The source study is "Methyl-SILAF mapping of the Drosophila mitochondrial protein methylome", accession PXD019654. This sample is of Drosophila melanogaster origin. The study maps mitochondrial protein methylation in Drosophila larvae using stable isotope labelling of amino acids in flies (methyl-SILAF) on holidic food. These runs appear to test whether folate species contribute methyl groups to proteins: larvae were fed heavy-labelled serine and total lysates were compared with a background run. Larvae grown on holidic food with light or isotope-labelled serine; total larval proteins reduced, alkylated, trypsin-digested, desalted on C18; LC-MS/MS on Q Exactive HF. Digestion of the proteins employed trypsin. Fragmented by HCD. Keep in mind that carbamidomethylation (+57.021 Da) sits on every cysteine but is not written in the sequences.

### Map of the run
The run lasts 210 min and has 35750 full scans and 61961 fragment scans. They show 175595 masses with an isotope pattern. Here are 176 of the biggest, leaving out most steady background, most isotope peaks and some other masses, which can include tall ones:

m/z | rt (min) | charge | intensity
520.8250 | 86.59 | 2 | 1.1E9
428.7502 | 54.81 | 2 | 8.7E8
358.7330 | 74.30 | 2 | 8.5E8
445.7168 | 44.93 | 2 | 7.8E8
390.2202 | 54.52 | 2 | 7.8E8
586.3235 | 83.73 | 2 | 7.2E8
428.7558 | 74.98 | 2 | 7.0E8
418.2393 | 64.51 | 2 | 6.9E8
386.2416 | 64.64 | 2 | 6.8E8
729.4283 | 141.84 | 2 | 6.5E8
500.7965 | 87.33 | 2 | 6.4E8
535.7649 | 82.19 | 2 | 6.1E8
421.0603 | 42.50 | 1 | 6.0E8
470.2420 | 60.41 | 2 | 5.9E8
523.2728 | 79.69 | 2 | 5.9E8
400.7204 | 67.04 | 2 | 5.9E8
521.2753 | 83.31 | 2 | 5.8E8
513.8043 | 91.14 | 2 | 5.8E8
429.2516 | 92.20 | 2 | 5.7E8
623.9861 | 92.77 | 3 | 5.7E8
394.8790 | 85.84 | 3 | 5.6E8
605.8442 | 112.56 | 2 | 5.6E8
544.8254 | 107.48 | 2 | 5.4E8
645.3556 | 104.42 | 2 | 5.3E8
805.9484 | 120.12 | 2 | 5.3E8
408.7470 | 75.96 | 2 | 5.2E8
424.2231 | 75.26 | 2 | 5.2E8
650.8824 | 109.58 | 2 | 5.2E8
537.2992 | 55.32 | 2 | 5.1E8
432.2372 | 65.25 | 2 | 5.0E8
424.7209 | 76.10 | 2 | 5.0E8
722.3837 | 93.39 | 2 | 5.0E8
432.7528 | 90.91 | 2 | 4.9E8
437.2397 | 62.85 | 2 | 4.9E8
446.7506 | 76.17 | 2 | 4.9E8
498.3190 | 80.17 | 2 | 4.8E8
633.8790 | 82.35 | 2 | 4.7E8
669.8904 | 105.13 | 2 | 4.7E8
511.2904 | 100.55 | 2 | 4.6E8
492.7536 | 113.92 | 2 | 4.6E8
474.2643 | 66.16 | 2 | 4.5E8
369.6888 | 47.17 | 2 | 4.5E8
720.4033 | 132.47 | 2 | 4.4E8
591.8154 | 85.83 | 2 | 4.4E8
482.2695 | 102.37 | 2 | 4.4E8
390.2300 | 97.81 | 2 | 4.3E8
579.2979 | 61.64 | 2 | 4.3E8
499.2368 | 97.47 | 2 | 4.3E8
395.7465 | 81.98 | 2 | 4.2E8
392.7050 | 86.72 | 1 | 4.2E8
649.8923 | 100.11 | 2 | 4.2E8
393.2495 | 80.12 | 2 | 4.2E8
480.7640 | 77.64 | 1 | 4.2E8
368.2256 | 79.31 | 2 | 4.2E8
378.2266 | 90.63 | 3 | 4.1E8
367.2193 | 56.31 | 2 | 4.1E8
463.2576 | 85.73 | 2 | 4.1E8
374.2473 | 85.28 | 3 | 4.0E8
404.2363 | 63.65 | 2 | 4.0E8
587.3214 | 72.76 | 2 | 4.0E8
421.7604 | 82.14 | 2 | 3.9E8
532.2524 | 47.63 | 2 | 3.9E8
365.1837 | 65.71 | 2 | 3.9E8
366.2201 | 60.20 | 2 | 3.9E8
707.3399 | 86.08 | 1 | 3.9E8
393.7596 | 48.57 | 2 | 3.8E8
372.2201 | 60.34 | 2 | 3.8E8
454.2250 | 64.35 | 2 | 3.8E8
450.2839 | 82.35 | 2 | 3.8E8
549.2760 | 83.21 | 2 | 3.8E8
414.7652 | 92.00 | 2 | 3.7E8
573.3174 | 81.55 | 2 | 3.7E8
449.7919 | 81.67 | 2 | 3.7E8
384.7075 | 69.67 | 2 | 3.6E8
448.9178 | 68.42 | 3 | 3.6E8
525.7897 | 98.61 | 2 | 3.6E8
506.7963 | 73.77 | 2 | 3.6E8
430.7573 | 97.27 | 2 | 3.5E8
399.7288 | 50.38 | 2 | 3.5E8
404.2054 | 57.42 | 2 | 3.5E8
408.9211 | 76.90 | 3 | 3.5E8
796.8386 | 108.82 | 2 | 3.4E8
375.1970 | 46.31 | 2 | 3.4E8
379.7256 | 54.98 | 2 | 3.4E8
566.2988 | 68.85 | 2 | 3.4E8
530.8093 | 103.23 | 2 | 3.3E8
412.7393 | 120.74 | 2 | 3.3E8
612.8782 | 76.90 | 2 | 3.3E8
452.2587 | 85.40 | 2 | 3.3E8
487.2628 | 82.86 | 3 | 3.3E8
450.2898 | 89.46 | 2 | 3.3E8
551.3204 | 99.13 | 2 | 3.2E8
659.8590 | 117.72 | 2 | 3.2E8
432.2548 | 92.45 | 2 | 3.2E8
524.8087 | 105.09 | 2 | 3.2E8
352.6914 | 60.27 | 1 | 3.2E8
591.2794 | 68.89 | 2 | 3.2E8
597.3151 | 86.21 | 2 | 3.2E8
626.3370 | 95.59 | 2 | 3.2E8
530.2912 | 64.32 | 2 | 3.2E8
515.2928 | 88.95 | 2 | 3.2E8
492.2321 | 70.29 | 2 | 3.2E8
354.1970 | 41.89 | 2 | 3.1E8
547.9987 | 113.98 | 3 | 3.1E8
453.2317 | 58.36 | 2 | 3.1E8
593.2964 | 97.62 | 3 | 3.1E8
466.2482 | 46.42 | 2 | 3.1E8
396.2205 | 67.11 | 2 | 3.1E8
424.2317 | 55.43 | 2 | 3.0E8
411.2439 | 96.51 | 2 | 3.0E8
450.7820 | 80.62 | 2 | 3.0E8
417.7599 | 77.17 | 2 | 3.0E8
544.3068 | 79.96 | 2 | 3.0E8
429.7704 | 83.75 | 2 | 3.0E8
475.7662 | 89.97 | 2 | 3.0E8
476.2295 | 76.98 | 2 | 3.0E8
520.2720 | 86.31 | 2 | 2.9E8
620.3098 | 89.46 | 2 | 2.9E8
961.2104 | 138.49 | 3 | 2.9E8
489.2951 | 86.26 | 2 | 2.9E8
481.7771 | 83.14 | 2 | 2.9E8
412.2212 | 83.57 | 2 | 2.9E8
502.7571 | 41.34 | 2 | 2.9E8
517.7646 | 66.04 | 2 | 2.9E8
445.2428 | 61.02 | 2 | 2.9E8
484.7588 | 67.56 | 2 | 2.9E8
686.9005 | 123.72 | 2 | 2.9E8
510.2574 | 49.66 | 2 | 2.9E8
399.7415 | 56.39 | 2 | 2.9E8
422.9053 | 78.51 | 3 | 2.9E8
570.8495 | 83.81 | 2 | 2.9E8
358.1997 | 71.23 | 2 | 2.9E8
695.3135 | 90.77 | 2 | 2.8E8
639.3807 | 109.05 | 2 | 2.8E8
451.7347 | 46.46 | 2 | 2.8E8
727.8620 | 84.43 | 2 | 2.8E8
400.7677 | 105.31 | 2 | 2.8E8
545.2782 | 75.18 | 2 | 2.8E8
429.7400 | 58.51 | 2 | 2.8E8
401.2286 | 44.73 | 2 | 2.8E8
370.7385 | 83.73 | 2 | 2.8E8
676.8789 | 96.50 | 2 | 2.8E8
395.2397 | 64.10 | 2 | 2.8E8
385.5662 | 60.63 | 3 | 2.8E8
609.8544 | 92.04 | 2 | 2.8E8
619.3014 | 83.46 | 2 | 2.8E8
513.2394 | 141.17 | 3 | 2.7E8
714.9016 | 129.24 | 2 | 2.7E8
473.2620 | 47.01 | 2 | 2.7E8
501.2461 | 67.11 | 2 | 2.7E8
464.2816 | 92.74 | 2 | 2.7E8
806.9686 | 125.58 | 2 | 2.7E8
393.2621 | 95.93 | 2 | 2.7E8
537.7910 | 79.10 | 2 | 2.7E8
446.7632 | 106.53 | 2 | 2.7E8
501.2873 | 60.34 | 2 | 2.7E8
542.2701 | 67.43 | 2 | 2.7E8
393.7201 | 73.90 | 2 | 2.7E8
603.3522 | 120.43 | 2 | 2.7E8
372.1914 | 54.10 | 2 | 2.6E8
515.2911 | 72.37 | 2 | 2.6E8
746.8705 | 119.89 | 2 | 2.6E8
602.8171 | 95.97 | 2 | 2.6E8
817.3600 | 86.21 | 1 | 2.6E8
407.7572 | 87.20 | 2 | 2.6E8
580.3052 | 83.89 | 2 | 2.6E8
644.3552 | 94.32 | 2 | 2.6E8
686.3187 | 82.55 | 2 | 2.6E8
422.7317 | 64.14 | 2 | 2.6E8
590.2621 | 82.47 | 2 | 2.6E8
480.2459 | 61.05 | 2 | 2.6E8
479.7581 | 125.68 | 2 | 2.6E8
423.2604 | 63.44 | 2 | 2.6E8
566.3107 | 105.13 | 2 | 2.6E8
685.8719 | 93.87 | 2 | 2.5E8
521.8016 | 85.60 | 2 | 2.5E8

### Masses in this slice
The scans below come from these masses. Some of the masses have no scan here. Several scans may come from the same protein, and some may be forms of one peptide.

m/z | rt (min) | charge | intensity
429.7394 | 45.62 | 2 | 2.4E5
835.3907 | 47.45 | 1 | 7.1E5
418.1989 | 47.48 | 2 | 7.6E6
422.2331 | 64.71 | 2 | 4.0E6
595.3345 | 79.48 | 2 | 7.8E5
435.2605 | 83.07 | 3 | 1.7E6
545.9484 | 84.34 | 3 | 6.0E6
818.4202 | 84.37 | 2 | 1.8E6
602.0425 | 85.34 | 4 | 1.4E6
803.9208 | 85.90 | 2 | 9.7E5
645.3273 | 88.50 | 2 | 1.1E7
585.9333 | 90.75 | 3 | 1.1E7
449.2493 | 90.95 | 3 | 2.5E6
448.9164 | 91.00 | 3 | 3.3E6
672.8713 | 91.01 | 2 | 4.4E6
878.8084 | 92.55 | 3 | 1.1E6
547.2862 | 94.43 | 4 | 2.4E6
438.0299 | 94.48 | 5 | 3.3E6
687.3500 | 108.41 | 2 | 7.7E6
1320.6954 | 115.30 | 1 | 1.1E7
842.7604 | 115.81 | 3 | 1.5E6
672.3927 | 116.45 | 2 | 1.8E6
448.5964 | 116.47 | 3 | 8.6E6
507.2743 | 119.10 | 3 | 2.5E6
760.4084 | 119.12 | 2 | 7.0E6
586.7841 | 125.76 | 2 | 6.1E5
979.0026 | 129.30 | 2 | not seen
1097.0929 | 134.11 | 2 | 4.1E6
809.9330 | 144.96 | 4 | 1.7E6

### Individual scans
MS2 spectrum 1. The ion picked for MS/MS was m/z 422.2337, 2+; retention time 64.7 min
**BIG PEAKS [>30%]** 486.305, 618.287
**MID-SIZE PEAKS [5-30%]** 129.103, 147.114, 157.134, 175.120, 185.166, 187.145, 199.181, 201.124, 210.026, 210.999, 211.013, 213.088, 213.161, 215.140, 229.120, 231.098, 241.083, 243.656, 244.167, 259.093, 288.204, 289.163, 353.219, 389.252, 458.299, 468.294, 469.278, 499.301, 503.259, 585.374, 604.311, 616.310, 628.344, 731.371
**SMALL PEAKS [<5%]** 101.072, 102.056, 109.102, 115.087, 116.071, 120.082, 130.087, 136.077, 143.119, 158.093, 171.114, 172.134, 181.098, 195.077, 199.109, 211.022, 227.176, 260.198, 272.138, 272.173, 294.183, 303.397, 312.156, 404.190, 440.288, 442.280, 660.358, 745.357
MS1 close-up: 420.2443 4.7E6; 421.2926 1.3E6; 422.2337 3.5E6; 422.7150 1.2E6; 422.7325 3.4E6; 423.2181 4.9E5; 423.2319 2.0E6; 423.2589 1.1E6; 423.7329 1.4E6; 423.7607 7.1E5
Labelled peaks: 102.06 a1; 158.09 y1-NH3; 175.12 y1; 231.10 a2; 241.08 b2-H2O; 243.66 y4^2+; 259.09 b2; 288.20 y2; 389.25 y3; 468.29 y4-H2O; 469.28 y4-NH3; 486.31 y4; 585.37 y5
Proposed peptide: EEVPTIR (probable, 90%)
Source protein: Protein disulfide-isomerase (Pdi, P54399)

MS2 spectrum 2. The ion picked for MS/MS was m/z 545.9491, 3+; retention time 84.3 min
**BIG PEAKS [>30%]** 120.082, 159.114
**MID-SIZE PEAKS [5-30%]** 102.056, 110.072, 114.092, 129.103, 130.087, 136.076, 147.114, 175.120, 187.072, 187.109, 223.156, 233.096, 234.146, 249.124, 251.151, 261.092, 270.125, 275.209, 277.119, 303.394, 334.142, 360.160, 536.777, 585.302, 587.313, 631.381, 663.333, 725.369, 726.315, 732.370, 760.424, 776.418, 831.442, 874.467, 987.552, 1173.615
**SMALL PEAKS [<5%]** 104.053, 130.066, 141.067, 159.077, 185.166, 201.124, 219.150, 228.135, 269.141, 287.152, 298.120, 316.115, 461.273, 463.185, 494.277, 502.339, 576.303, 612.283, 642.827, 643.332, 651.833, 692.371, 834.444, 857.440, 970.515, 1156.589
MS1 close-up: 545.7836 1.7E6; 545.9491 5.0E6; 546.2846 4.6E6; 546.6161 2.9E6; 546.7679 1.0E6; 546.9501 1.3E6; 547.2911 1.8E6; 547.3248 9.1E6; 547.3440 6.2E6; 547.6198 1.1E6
Labelled peaks: 102.06 imm E; 120.08 imm F; 129.10 y1-H2O; 130.09 y1-NH3; 147.11 y1; 159.08 EG-CO internal; 159.11 a2; 187.07 EG internal; 187.11 b2; 228.14 LN internal; 249.12 FE-CO internal; 275.21 y2; 277.12 FE internal; 316.12 EGE internal; 334.14 FEG internal; 463.19 FEGE internal; 494.28 y8^2+; 502.34 y4; 587.31 y10^2+; 631.38 y5; 642.83 y11-H2O^2+; 643.33 y11-H2O^2+ iso1; 651.83 y11^2+; 725.37 y12^2+; 760.42 y6; 857.44 y7-NH3; 874.47 y7; 987.55 y8; 1156.59 y10-NH3; 1173.62 y10
Proposed peptide: SVFEGELNEENLKK (secure, 99%)
Source protein: Protein disulfide-isomerase (Pdi, P54399)

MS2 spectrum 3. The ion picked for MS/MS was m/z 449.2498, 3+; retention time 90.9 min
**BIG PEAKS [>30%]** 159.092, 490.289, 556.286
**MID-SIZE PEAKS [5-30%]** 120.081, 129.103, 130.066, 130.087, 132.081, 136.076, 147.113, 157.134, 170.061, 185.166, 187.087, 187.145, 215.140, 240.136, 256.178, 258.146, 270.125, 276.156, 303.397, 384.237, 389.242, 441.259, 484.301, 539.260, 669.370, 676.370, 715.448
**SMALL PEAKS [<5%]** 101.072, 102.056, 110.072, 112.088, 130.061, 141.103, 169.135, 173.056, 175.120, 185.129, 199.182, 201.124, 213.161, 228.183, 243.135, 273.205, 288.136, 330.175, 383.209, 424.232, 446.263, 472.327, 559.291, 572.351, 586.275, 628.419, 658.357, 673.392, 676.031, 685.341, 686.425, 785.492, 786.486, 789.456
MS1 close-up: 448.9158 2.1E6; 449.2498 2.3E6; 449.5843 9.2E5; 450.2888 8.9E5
Labelled peaks: 101.07 imm Q; 102.06 imm E; 112.09 imm R-NH3; 129.10 y1-H2O; 130.09 y1-NH3; 147.11 y1; 159.09 imm W; 173.06 GD internal; 187.15 TL-CO internal; 215.14 TL internal; 228.18 a2; 243.14 LE internal; 256.18 b2; 258.15 y2-H2O; 270.13 WT-H2O internal; 276.16 y2; 288.14 WT internal; 330.18 y5-NH3^2+; 384.24 b3; 389.24 y3; 424.23 b4-NH3; 441.26 b4; 490.29 y4; 539.26 b5-NH3; 556.29 b5; 658.36 y5-H2O; 669.37 b6; 676.37 y5; 789.46 y6
Proposed peptide: RVQGDIWTLEK as its M+1 isotope (secure, 99%)
Source protein: Large ribosomal subunit protein mL49 (mRpL49, Q9VYI3)

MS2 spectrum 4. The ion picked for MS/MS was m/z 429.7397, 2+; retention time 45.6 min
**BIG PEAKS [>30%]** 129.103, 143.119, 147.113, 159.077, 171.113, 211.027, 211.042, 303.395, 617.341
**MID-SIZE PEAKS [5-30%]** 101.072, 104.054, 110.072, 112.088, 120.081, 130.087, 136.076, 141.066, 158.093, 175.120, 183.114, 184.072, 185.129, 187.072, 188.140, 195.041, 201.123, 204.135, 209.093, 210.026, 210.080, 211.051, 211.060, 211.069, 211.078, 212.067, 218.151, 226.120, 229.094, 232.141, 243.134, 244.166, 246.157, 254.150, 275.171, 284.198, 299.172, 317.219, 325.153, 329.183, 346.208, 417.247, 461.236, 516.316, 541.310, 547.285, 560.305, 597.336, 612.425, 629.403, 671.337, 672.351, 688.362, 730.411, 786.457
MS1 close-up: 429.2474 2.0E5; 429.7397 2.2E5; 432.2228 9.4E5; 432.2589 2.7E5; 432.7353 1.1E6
Labelled peaks: 101.07 imm Q; 129.10 y1-H2O; 130.09 y1-NH3; 143.12 a2; 147.11 y1; 171.11 b2; 275.17 y2; 284.20 b3; 329.18 y3-NH3; 346.21 y3; 461.24 y4; 671.34 y6-NH3; 688.36 y6
Proposed peptide: GLINDAQK (probable, 90%)
Source protein: U6 snRNA methylphosphate capping enzyme Amus (Amus, Q9VNH1)

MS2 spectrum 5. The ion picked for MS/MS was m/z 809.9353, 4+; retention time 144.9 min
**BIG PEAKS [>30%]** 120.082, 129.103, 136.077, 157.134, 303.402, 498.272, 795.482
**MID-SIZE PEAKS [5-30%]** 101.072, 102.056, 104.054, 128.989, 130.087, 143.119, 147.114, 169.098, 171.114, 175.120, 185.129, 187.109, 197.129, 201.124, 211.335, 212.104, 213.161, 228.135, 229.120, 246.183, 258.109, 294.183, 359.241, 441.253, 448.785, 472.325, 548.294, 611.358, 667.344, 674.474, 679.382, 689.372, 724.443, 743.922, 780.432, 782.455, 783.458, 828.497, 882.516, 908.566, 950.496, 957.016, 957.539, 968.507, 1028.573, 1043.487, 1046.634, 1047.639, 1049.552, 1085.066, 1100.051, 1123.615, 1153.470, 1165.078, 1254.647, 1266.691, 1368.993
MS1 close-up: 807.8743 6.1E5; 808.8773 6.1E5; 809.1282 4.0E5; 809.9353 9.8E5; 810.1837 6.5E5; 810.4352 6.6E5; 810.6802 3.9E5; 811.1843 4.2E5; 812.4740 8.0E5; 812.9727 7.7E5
Labelled peaks: 101.07 imm Q; 102.06 imm E; 120.08 imm F; 129.10 y1-H2O; 130.09 y1-NH3; 147.11 y1; 228.14 a3; 258.11 ADA internal; 294.18 y2; 441.25 y3; 498.27 y4; 611.36 y5; 667.34 b7; 689.37 y12-NH3^2+; 724.44 y6; 780.43 b8; 795.48 y7; 908.57 y8; 950.50 b10-H2O; 968.51 b10; 1049.55 y18^2+; 1085.07 y19^2+; 1100.05 b21^2+; 1266.69 y11
Proposed peptide: TGPPAKDLTSVADAEQFLKDNEIAIIGFFK as its M+1 isotope (secure, 99%)
Source protein: Protein disulfide-isomerase (Pdi, P54399)

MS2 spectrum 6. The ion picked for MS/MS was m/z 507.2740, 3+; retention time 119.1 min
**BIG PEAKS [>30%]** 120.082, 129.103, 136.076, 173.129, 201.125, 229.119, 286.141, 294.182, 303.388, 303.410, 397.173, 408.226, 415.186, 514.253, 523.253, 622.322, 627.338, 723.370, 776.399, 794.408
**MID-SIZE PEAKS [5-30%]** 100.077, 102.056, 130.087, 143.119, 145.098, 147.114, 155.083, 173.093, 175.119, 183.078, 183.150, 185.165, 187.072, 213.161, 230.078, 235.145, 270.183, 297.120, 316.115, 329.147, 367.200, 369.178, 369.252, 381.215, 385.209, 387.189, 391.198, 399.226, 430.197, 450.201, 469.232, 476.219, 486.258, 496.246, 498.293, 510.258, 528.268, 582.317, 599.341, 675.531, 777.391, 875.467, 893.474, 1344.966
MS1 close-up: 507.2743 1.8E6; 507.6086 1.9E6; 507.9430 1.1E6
Labelled peaks: 102.06 imm E; 120.08 imm F; 129.10 y1-H2O; 130.09 y1-NH3; 145.10 AT-CO internal; 147.11 y1; 155.08 AT-H2O internal; 173.09 AT internal; 185.17 VL-CO internal; 187.07 EG internal; 201.13 a2; 213.16 VL internal; 229.12 b2; 230.08 DN internal; 270.18 GVL internal; 286.14 EGV internal; 294.18 y2; 316.12 EEG internal; 329.15 VDN internal; 369.25 GVLV internal; 387.19 a4; 391.20 y3-NH3; 397.17 b4-H2O; 399.23 EGVL internal; 408.23 y3; 415.19 b4; 430.20 TVDN internal; 476.22 VDNF internal; 486.26 a5; 496.25 b5-H2O; 514.25 b5; 523.25 y4; 599.34 a6; 622.32 y5; 627.34 b6; 723.37 y6; 776.40 y7-H2O; 794.41 y7; 875.47 y8-H2O; 893.47 y8
Proposed peptide: VEEGVLVATVDNFK (secure, 98%)
Source protein: Protein disulfide-isomerase (Pdi, P54399)

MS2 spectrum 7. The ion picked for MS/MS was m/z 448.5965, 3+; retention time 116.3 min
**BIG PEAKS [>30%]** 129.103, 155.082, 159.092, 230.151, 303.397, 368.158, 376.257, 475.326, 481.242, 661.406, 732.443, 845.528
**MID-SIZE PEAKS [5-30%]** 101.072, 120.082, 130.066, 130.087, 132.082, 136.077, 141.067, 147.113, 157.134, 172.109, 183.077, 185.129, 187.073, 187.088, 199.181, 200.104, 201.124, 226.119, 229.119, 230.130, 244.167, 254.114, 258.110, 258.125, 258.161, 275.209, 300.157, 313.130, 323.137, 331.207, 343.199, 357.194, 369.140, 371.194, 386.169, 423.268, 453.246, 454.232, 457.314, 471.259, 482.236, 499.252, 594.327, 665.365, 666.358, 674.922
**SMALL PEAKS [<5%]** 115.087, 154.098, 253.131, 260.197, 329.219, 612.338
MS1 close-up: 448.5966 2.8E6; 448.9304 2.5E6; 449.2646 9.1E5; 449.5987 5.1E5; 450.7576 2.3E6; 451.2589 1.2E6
Labelled peaks: 101.07 a1; 129.10 y1-H2O; 130.09 y1-NH3; 147.11 y1; 157.13 IA-CO internal; 159.09 imm W; 172.11 a2; 183.08 b2-NH3; 185.13 IA internal; 187.07 AD internal; 200.10 b2; 201.12 VT internal; 229.12 DI internal; 230.13 AW-CO internal; 230.15 TK internal; 253.13 b3-H2O; 254.11 b3-NH3; 258.11 AAD internal; 258.13 AW internal; 275.21 y2; 300.16 ADI internal; 329.22 VTK internal; 331.21 y5^2+; 357.19 AWV internal; 368.16 b4-H2O; 369.14 b4-NH3; 371.19 AADI internal; 376.26 y3; 386.17 b4; 423.27 y7^2+; 457.31 y4-H2O; 471.26 a5; 475.33 y4; 481.24 b5-H2O; 499.25 b5; 594.33 b6-H2O; 612.34 b6; 661.41 y5; 665.37 b7-H2O; 732.44 y6; 845.53 y7
Proposed peptide: QAADIIAWVTKK (secure, 99%)
Source protein: Protein disulfide-isomerase (Pdi, P54399)

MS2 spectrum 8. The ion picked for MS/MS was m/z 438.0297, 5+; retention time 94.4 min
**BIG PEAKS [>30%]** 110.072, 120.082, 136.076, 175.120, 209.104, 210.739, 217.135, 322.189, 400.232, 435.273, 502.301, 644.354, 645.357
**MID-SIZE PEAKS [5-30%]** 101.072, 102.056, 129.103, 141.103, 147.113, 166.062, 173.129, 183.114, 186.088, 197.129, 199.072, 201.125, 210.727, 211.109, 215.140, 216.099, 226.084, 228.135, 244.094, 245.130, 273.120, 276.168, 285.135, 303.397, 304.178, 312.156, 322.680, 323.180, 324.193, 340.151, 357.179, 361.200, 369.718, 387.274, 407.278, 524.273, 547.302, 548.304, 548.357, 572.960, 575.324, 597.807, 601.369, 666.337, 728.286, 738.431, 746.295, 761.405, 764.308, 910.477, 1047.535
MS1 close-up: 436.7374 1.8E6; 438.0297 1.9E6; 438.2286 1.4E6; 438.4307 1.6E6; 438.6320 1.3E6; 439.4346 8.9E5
Labelled peaks: 101.07 imm Q; 102.06 imm E; 110.07 imm H; 120.08 imm F; 175.12 y1; 211.11 b2-NH3; 228.14 b2; 273.12 SGQ internal; 340.15 b3-NH3; 357.18 b3; 369.72 y6^2+; 387.27 y3; 502.30 y4; 524.27 y9^2+; 572.96 y15^3+; 597.81 y10^2+; 601.37 y5; 666.34 y11^2+; 738.43 y6; 910.48 y8; 1047.54 y9
Proposed peptide: INELSGQIHFHGDHVDVLR (secure, 99%)
Source protein: Large ribosomal subunit protein mL49 (mRpL49, Q9VYI3)

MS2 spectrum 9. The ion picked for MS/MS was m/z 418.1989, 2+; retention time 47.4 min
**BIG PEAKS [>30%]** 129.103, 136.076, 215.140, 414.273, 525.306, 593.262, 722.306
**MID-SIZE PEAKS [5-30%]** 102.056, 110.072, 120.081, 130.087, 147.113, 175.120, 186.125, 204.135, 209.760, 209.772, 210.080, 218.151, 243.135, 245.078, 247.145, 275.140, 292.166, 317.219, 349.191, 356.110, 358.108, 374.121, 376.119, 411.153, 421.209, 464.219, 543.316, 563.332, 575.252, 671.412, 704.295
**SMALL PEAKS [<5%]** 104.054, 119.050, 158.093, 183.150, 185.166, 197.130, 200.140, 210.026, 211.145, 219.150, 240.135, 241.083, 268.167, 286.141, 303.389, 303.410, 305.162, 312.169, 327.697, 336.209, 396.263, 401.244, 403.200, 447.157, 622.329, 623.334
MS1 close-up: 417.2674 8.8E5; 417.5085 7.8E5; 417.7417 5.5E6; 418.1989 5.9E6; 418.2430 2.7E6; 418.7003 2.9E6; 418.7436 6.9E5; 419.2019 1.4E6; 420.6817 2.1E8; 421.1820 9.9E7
Labelled peaks: 102.06 imm E; 104.05 imm M; 129.10 y1-H2O; 130.09 y1-NH3; 147.11 y1; 200.14 y2-H2O; 215.14 a2; 218.15 y2; 243.14 b2; 349.19 y3; 356.11 EED-H2O internal; 358.11 EDM-H2O internal; 374.12 EED internal; 376.12 EDM internal; 447.16 EDMA internal; 464.22 y4; 575.25 y5-H2O; 593.26 y5; 704.30 y6-H2O; 722.31 y6
Proposed peptide: LEEDMAK (secure, 99%)
Source protein: Protein disulfide-isomerase (Pdi, P54399)
Likely interfering peptide: YKEPLGK, charge 2, m/z 417.74; its peaks: 204.14 y2; 292.17 b2; 317.22 y3; 414.27 y4; 421.21 b3; 543.32 y5; 671.41 y6

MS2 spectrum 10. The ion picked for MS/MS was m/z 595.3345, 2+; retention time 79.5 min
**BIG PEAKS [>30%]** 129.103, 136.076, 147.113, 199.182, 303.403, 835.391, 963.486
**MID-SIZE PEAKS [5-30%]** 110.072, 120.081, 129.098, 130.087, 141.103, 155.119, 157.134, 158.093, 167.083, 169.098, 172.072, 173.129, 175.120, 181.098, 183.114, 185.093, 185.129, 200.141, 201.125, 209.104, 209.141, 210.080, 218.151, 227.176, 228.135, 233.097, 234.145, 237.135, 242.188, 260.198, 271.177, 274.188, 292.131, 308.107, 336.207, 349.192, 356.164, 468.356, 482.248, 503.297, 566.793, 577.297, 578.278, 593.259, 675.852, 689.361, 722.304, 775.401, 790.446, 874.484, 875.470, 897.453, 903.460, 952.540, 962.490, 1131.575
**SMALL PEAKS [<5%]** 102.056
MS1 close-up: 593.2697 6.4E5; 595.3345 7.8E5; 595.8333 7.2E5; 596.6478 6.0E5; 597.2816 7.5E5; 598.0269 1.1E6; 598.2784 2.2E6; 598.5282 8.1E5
Relative to scan 9, this peptide measures about 354.27 Da heavier. Shared peaks include scan 9's y1, y2, y3, y5 and y6.
Labelled peaks: 102.06 imm E; 129.10 y1-H2O; 130.09 y1-NH3; 147.11 y1; 199.18 a2; 200.14 y2-H2O; 201.13 y2-NH3; 218.15 y2; 227.18 b2; 349.19 y3; 468.36 b4; 482.25 y8^2+; 593.26 y5; 722.30 y6; 835.39 y7; 963.49 y8
Proposed peptide: LIKLEEDMAK (probable, 90%)
Source protein: Protein disulfide-isomerase (Pdi, P54399)

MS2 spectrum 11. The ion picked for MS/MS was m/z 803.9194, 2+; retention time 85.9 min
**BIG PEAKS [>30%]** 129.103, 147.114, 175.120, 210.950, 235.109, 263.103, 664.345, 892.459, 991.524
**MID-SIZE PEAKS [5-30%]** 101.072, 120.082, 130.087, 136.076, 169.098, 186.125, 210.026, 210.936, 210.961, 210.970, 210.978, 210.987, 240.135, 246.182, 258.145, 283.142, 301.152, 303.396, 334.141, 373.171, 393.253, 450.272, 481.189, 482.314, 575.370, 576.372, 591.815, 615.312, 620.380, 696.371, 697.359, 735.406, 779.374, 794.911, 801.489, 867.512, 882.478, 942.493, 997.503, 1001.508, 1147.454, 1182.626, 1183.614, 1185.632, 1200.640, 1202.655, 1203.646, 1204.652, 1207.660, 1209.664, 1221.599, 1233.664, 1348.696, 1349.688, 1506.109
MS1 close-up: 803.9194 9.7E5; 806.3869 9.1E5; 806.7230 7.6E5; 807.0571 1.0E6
Labelled peaks: 120.08 imm F; 175.12 y1; 240.14 b2-H2O; 258.15 b2; 373.17 b3; 615.31 b5; 664.35 y5; 696.37 b6-H2O; 697.36 b6-NH3; 779.37 y6; 794.91 p-NH3^2+; 892.46 y7; 942.49 b8; 991.52 y8; 1233.66 y10; 1348.70 y11; 1349.69 y11 iso1
Proposed peptide: KEDNKVIDFNLDR as its M+1 isotope (secure, 99%)
Source protein: Protein disulfide-isomerase (Pdi, P54399)

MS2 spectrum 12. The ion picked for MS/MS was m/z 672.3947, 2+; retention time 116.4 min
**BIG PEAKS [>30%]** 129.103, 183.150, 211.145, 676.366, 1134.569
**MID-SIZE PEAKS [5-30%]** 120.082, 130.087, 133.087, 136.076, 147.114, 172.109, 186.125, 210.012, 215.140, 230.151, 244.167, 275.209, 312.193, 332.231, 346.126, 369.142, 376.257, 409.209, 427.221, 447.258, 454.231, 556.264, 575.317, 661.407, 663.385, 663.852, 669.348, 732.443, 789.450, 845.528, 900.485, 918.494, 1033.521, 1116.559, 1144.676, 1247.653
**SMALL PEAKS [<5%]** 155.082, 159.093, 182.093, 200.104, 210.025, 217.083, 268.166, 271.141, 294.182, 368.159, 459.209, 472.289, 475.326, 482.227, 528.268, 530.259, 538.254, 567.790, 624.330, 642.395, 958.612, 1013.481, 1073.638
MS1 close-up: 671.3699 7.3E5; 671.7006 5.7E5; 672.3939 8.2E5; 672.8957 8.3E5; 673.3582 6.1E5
The same neutral mass as scan 7, in a different charge state and at about the same time. Recurring here: scan 7's b2, y1, y2, y3, y4, y5, y6 and y7.
Labelled peaks: 129.10 y1-H2O; 130.09 y1-NH3; 147.11 y1; 159.09 imm W; 172.11 a2; 182.09 b2-H2O; 200.10 b2; 271.14 b3; 275.21 y2; 368.16 b4-H2O; 369.14 b4-NH3; 376.26 y3; 475.33 y4; 482.23 b5-NH3; 661.41 y5; 663.39 p-H2O^2+; 732.44 y6; 845.53 y7; 958.61 y8; 1073.64 y9; 1144.68 y10
Proposed peptide: QAADIIAWVTKK (probable, 90%)
Source protein: Protein disulfide-isomerase (Pdi, P54399)

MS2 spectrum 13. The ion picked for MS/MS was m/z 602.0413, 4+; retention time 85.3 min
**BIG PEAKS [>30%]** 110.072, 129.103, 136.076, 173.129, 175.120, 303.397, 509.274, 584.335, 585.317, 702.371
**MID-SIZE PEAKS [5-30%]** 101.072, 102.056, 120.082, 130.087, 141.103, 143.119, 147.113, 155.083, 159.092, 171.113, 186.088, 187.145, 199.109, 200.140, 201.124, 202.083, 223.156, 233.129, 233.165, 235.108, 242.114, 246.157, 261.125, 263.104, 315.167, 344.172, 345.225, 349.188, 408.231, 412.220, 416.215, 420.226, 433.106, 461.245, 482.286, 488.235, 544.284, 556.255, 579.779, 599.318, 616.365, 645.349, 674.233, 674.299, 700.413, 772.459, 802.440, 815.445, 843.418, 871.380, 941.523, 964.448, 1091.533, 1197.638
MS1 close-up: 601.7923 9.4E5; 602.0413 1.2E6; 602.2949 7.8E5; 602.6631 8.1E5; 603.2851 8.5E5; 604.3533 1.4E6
Labelled peaks: 101.07 imm Q; 102.06 imm E; 110.07 imm H; 136.08 imm Y; 159.09 imm W; 175.12 y1; 233.13 a2; 242.11 PSG internal; 246.16 y2; 261.13 b2; 345.23 y3; 408.23 y7^2+; 482.29 y4; 556.26 PSGWQ internal; 645.35 y5; 702.37 y6; 843.42 y15^2+
Proposed peptide: YPSGWQPQKEDGSELGYHVAR as its M+1 isotope (probable, 90%)
Source protein: Large ribosomal subunit protein mL49 (mRpL49, Q9VYI3)

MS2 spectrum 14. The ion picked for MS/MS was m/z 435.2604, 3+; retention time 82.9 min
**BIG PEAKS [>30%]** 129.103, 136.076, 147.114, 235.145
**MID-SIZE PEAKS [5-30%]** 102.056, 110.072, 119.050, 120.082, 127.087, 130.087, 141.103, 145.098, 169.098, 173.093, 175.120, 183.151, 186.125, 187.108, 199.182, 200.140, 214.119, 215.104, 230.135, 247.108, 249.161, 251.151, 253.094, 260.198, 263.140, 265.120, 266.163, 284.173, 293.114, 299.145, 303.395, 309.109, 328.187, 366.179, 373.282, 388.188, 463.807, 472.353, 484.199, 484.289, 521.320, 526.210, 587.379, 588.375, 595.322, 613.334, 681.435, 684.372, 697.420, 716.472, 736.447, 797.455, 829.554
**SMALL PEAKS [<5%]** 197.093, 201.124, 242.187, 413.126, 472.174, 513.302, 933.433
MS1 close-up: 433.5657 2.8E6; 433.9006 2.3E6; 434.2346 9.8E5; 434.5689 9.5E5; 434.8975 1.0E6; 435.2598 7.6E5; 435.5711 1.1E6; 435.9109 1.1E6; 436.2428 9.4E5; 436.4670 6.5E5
Labelled peaks: 102.06 imm E; 129.10 y1-H2O; 130.09 y1-NH3; 136.08 imm Y; 147.11 y1; 235.15 a2; 263.14 b2; 463.81 y8^2+; 521.32 y9^2+; 588.38 y5; 716.47 y6; 829.55 y7
Proposed peptide: YVDPLKEIAKK (secure, 99%)
Source protein: Protein disulfide-isomerase (Pdi, P54399)

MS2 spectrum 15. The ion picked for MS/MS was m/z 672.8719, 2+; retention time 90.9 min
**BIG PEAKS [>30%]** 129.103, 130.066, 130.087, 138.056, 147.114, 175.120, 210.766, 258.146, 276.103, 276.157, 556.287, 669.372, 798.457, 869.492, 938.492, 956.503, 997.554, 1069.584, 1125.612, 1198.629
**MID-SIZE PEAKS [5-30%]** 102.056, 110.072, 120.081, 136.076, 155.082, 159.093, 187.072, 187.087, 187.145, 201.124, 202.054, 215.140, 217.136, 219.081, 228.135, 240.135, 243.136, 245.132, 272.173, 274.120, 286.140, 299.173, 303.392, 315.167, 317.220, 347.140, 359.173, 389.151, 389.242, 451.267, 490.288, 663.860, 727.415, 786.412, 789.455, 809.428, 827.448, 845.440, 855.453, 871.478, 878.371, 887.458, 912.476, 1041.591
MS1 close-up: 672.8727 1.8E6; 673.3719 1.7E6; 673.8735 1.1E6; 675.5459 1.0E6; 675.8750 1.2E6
Labelled peaks: 102.06 imm E; 129.10 y1-H2O; 130.09 y1-NH3; 147.11 y1; 159.09 imm W; 258.15 y2-H2O; 276.16 y2; 286.14 GDI internal; 389.24 y3; 490.29 y4; 556.29 b5; 663.86 p-H2O^2+; 669.37 b6; 789.46 y6; 855.45 b7; 887.46 y7-NH3; 938.49 b8-H2O; 956.50 b8; 1041.59 a9; 1069.58 b9; 1198.63 b10
Proposed peptide: RVQGDIWTLEK (secure, 99%)
Source protein: Large ribosomal subunit protein mL49 (mRpL49, Q9VYI3)
Likely interfering peptide: AM[Oxidation]GAQAAYIYIR, charge 2, m/z 672.35; its peaks: 175.12 y1; 219.08 b2; 276.10 b3; 347.14 b4; 451.27 y3; 727.42 y5; 798.46 y6; 869.49 y7; 997.55 y8; 1125.61 y10

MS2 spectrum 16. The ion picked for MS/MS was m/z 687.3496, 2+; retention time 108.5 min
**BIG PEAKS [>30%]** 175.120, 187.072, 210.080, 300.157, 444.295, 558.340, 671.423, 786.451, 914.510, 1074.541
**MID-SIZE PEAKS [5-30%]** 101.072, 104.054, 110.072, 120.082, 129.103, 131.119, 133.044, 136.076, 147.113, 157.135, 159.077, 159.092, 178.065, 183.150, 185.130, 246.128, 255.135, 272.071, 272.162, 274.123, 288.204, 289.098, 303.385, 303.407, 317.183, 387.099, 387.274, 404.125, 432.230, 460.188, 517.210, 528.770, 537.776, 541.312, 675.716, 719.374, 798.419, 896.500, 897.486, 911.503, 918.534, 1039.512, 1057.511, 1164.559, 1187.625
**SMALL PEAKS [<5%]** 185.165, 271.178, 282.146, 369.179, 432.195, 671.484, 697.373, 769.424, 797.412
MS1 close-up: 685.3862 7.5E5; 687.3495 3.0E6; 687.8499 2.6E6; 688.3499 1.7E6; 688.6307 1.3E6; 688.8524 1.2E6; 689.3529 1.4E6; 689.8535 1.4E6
Labelled peaks: 101.07 imm Q; 133.04 imm C(cam); 157.14 AL-CO internal; 159.08 a2; 175.12 y1; 185.13 AL internal; 187.07 b2; 246.13 LC-CO internal; 271.18 y2-NH3; 272.16 a3; 274.12 LC internal; 282.15 b3-H2O; 288.20 y2; 289.10 CQ internal; 300.16 b3; 387.27 y3; 404.13 CQD internal; 432.20 a4; 444.30 y4; 460.19 b4; 517.21 LCQD internal; 528.77 y9-H2O^2+; 537.78 y9^2+; 541.31 y5-NH3; 558.34 y5; 671.42 y6; 769.42 y7-NH3; 786.45 y7; 896.50 y8-H2O; 897.49 y8-NH3; 914.51 y8; 1057.51 y9-NH3; 1074.54 y9; 1187.63 y10
Proposed peptide: DALCQDLNGVLR (secure, 99%)
Source protein: Salivary glue protein Sgs-3 (Sgs3, P02840)

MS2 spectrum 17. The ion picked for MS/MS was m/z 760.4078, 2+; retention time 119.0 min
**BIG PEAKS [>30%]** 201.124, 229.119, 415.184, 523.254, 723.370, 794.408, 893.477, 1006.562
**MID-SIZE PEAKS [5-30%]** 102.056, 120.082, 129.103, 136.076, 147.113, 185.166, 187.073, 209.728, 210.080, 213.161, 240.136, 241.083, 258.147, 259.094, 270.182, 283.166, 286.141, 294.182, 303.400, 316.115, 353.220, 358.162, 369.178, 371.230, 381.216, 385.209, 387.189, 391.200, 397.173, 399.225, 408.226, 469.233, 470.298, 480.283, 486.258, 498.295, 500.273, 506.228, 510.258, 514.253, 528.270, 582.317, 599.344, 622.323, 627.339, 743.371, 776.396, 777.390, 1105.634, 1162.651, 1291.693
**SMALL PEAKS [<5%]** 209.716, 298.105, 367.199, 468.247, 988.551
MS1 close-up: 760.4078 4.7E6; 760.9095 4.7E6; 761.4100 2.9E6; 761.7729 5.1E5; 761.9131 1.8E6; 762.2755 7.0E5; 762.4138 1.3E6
Same neutral mass as scan 6, at another charge and at about the same time. The peaks in common include scan 6's y1, y2, y3, y4, y5, y6, y7 and y8.
Labelled peaks: 102.06 imm E; 120.08 imm F; 129.10 y1-H2O; 147.11 y1; 185.17 VL-CO internal; 187.07 EG internal; 201.12 a2; 213.16 VL internal; 229.12 b2; 241.08 EE-H2O internal; 259.09 EE internal; 270.18 GVL internal; 286.14 EGV internal; 294.18 y2; 298.11 EEG-H2O internal; 316.12 EEG internal; 358.16 b3; 371.23 VATV internal; 387.19 a4; 391.20 y3-NH3; 397.17 b4-H2O; 399.23 EGVL internal; 408.23 y3; 415.18 b4; 486.26 a5; 506.23 y4-NH3; 514.25 b5; 523.25 y4; 599.34 a6; 622.32 y5; 627.34 b6; 723.37 y6; 776.40 y7-H2O; 794.41 y7; 893.48 y8; 988.55 y9-H2O; 1006.56 y9; 1105.63 y10; 1162.65 y11; 1291.69 y12
Proposed peptide: VEEGVLVATVDNFK (secure, 99%)
Source protein: Protein disulfide-isomerase (Pdi, P54399)

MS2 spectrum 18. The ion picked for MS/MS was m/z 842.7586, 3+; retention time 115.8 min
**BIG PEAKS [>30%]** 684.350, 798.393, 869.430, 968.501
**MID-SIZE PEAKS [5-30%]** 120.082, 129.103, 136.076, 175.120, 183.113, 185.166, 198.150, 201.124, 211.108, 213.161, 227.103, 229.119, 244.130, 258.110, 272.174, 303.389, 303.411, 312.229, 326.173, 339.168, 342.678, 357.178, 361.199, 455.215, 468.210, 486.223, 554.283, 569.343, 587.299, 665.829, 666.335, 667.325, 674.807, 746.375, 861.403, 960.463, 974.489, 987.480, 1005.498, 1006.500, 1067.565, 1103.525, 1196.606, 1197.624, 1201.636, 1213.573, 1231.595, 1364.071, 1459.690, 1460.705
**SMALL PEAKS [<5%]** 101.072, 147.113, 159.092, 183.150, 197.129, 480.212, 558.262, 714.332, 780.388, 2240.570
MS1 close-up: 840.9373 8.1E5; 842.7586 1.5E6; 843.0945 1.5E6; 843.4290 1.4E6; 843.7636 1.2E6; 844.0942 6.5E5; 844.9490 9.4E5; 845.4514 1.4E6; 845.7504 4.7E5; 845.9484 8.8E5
Labelled peaks: 101.07 imm Q; 136.08 imm Y; 159.09 imm W; 175.12 y1; 201.12 a2; 211.11 b2-H2O; 227.10 PE internal; 229.12 b2; 244.13 DK internal; 258.11 QE internal; 326.17 PEV internal; 339.17 b3-H2O; 342.68 y5^2+; 357.18 b3; 361.20 y2; 455.22 PEVE internal; 468.21 b4-H2O; 486.22 b4; 554.28 PEVEV internal; 587.30 y4; 665.83 b11^2+; 666.34 y5-H2O; 667.33 y5-NH3; 684.35 y5; 714.33 b6; 780.39 y6-H2O; 798.39 y6; 869.43 y7; 968.50 y8; 987.48 b8-H2O; 1005.50 b8; 1006.50 b8 iso1; 1067.57 y9; 1196.61 y10; 1213.57 b10-H2O; 1231.60 b10; 1459.69 b12; 1460.71 b12 iso1
Proposed peptide: EVQELDKYPEVEVVANPPEWR (secure, 99%)
Source protein: Large ribosomal subunit protein mL49 (mRpL49, Q9VYI3)

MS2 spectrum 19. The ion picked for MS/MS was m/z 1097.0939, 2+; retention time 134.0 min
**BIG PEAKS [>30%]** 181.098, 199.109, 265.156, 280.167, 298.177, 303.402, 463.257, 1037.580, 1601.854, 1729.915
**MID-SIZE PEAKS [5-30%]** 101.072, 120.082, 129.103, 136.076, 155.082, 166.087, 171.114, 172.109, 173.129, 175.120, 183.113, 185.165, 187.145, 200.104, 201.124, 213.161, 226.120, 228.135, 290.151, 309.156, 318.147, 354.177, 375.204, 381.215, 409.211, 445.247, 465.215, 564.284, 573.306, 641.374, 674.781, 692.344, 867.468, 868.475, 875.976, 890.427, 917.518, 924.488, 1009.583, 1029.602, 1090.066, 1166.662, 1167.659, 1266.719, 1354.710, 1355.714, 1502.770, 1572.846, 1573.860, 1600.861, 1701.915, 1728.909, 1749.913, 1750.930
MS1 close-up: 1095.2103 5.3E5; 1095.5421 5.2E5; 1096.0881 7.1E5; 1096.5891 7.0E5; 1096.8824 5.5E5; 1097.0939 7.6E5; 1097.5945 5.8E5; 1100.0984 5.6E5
Labelled peaks: none made
Proposed peptide: no confident match

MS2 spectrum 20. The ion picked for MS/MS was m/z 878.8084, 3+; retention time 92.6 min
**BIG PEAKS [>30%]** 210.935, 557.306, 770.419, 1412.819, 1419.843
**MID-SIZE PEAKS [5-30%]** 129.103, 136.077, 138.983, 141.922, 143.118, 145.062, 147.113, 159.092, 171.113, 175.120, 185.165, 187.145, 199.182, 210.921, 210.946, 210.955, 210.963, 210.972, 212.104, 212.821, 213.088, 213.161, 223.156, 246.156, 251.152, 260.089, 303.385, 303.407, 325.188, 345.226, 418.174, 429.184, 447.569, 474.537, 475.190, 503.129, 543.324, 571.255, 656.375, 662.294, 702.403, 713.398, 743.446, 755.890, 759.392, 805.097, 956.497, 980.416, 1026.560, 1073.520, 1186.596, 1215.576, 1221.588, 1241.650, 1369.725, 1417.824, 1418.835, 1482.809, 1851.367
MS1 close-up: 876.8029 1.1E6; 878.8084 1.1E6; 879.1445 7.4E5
Labelled peaks: none made
Proposed peptide: no confident match

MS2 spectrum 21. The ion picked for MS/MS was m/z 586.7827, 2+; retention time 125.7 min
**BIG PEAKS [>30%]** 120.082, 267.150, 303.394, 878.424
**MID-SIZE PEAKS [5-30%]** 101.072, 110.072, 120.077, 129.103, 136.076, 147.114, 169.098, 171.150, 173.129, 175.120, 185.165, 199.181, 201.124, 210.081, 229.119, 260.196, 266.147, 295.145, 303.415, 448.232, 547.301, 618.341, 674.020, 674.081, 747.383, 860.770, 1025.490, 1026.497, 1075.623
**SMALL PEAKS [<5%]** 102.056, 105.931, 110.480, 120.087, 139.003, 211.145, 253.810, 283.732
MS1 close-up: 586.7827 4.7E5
Labelled peaks: 102.06 imm E; 120.08 imm F; 175.12 y1; 267.15 a2; 295.15 b2; 448.23 y3; 547.30 y4; 618.34 y5; 747.38 y6; 878.42 y7; 1025.49 y8
Proposed peptide: FFMEAVWSR (secure, 99%)
Source protein: Trans-1,2-dihydrobenzene-1,2-diol dehydrogenase (Dmel\CG3609, Q9VQB4)

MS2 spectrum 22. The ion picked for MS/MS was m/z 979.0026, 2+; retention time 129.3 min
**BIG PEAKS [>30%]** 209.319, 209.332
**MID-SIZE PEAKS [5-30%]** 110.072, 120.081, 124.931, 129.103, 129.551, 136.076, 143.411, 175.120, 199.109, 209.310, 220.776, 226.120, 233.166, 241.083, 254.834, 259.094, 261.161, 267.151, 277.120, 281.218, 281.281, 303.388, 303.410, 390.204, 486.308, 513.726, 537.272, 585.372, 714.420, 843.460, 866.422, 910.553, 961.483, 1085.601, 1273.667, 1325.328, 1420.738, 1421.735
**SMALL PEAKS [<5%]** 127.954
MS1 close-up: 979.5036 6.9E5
Compared with scan 1, the neutral mass is about 1113.54 Da heavier. Shared peaks include scan 1's y1, y4 and y5.
Labelled peaks: 120.08 imm F; 175.12 y1; 233.17 a2; 261.16 b2; 390.20 b3; 486.31 y4; 537.27 b4; 585.37 y5; 714.42 y6; 843.46 y7; 1085.60 y9; 1273.67 y11; 1420.74 y12; 1421.74 y12 iso1
Proposed peptide: IFEFFGMNKEEVPTIR (secure, 99%)
Source protein: Protein disulfide-isomerase (Pdi, P54399)

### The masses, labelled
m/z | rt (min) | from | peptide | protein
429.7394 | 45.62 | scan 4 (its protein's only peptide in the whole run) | GLINDAQK | Amus (rests on one peptide)
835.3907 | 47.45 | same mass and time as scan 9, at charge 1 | LEEDMAK | Pdi
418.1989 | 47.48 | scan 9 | LEEDMAK | Pdi
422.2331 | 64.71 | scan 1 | EEVPTIR | Pdi
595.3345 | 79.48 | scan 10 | LIKLEEDMAK | Pdi
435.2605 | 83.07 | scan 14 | YVDPLKEIAKK | Pdi
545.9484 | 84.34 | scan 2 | SVFEGELNEENLKK | Pdi
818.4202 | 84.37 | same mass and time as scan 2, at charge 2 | SVFEGELNEENLKK | Pdi
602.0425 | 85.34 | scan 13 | YPSGWQPQKEDGSELGYHVAR as its M+1 isotope | mRpL49
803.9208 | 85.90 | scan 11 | KEDNKVIDFNLDR as its M+1 isotope | Pdi
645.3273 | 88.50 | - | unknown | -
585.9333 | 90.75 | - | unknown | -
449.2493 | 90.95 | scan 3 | RVQGDIWTLEK as its M+1 isotope | mRpL49
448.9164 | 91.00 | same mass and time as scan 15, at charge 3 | RVQGDIWTLEK | mRpL49
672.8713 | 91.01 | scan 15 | RVQGDIWTLEK | mRpL49
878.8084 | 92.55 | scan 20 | unknown | -
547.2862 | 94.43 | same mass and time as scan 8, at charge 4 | INELSGQIHFHGDHVDVLR | mRpL49
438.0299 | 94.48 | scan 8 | INELSGQIHFHGDHVDVLR | mRpL49
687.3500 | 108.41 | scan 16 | DALCQDLNGVLR | Sgs3
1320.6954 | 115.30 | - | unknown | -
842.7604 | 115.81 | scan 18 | EVQELDKYPEVEVVANPPEWR | mRpL49
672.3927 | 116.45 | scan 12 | QAADIIAWVTKK | Pdi
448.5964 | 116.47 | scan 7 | QAADIIAWVTKK | Pdi
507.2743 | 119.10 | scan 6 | VEEGVLVATVDNFK | Pdi
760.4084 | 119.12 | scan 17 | VEEGVLVATVDNFK | Pdi
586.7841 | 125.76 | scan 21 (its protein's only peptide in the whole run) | FFMEAVWSR | Trans-1,2-dihydrobenzene-1,2-diol dehydrogenase (Q9VQB4) (rests on one peptide)
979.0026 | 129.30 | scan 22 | IFEFFGMNKEEVPTIR | Pdi
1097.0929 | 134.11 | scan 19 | unknown | -
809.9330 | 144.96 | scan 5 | TGPPAKDLTSVADAEQFLKDNEIAIIGFFK as its M+1 isotope | Pdi

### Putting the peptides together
- Scans 1, 2, 5, 6, 7, 9, 10, 11, 12, 14, 17 and 22: 10 peptides of Protein disulfide-isomerase (Pdi, P54399). These scans cover residues 25-38, 121-162, 214-227, 271-281, 301-326 and 448-460 of its 496 residues.
- Scans 3, 8, 13, 15 and 18: 4 peptides of Large ribosomal subunit protein mL49 (mRpL49, Q9VYI3). These scans cover residues 39-59, 79-99, 124-134 and 153-171 of its 179 residues.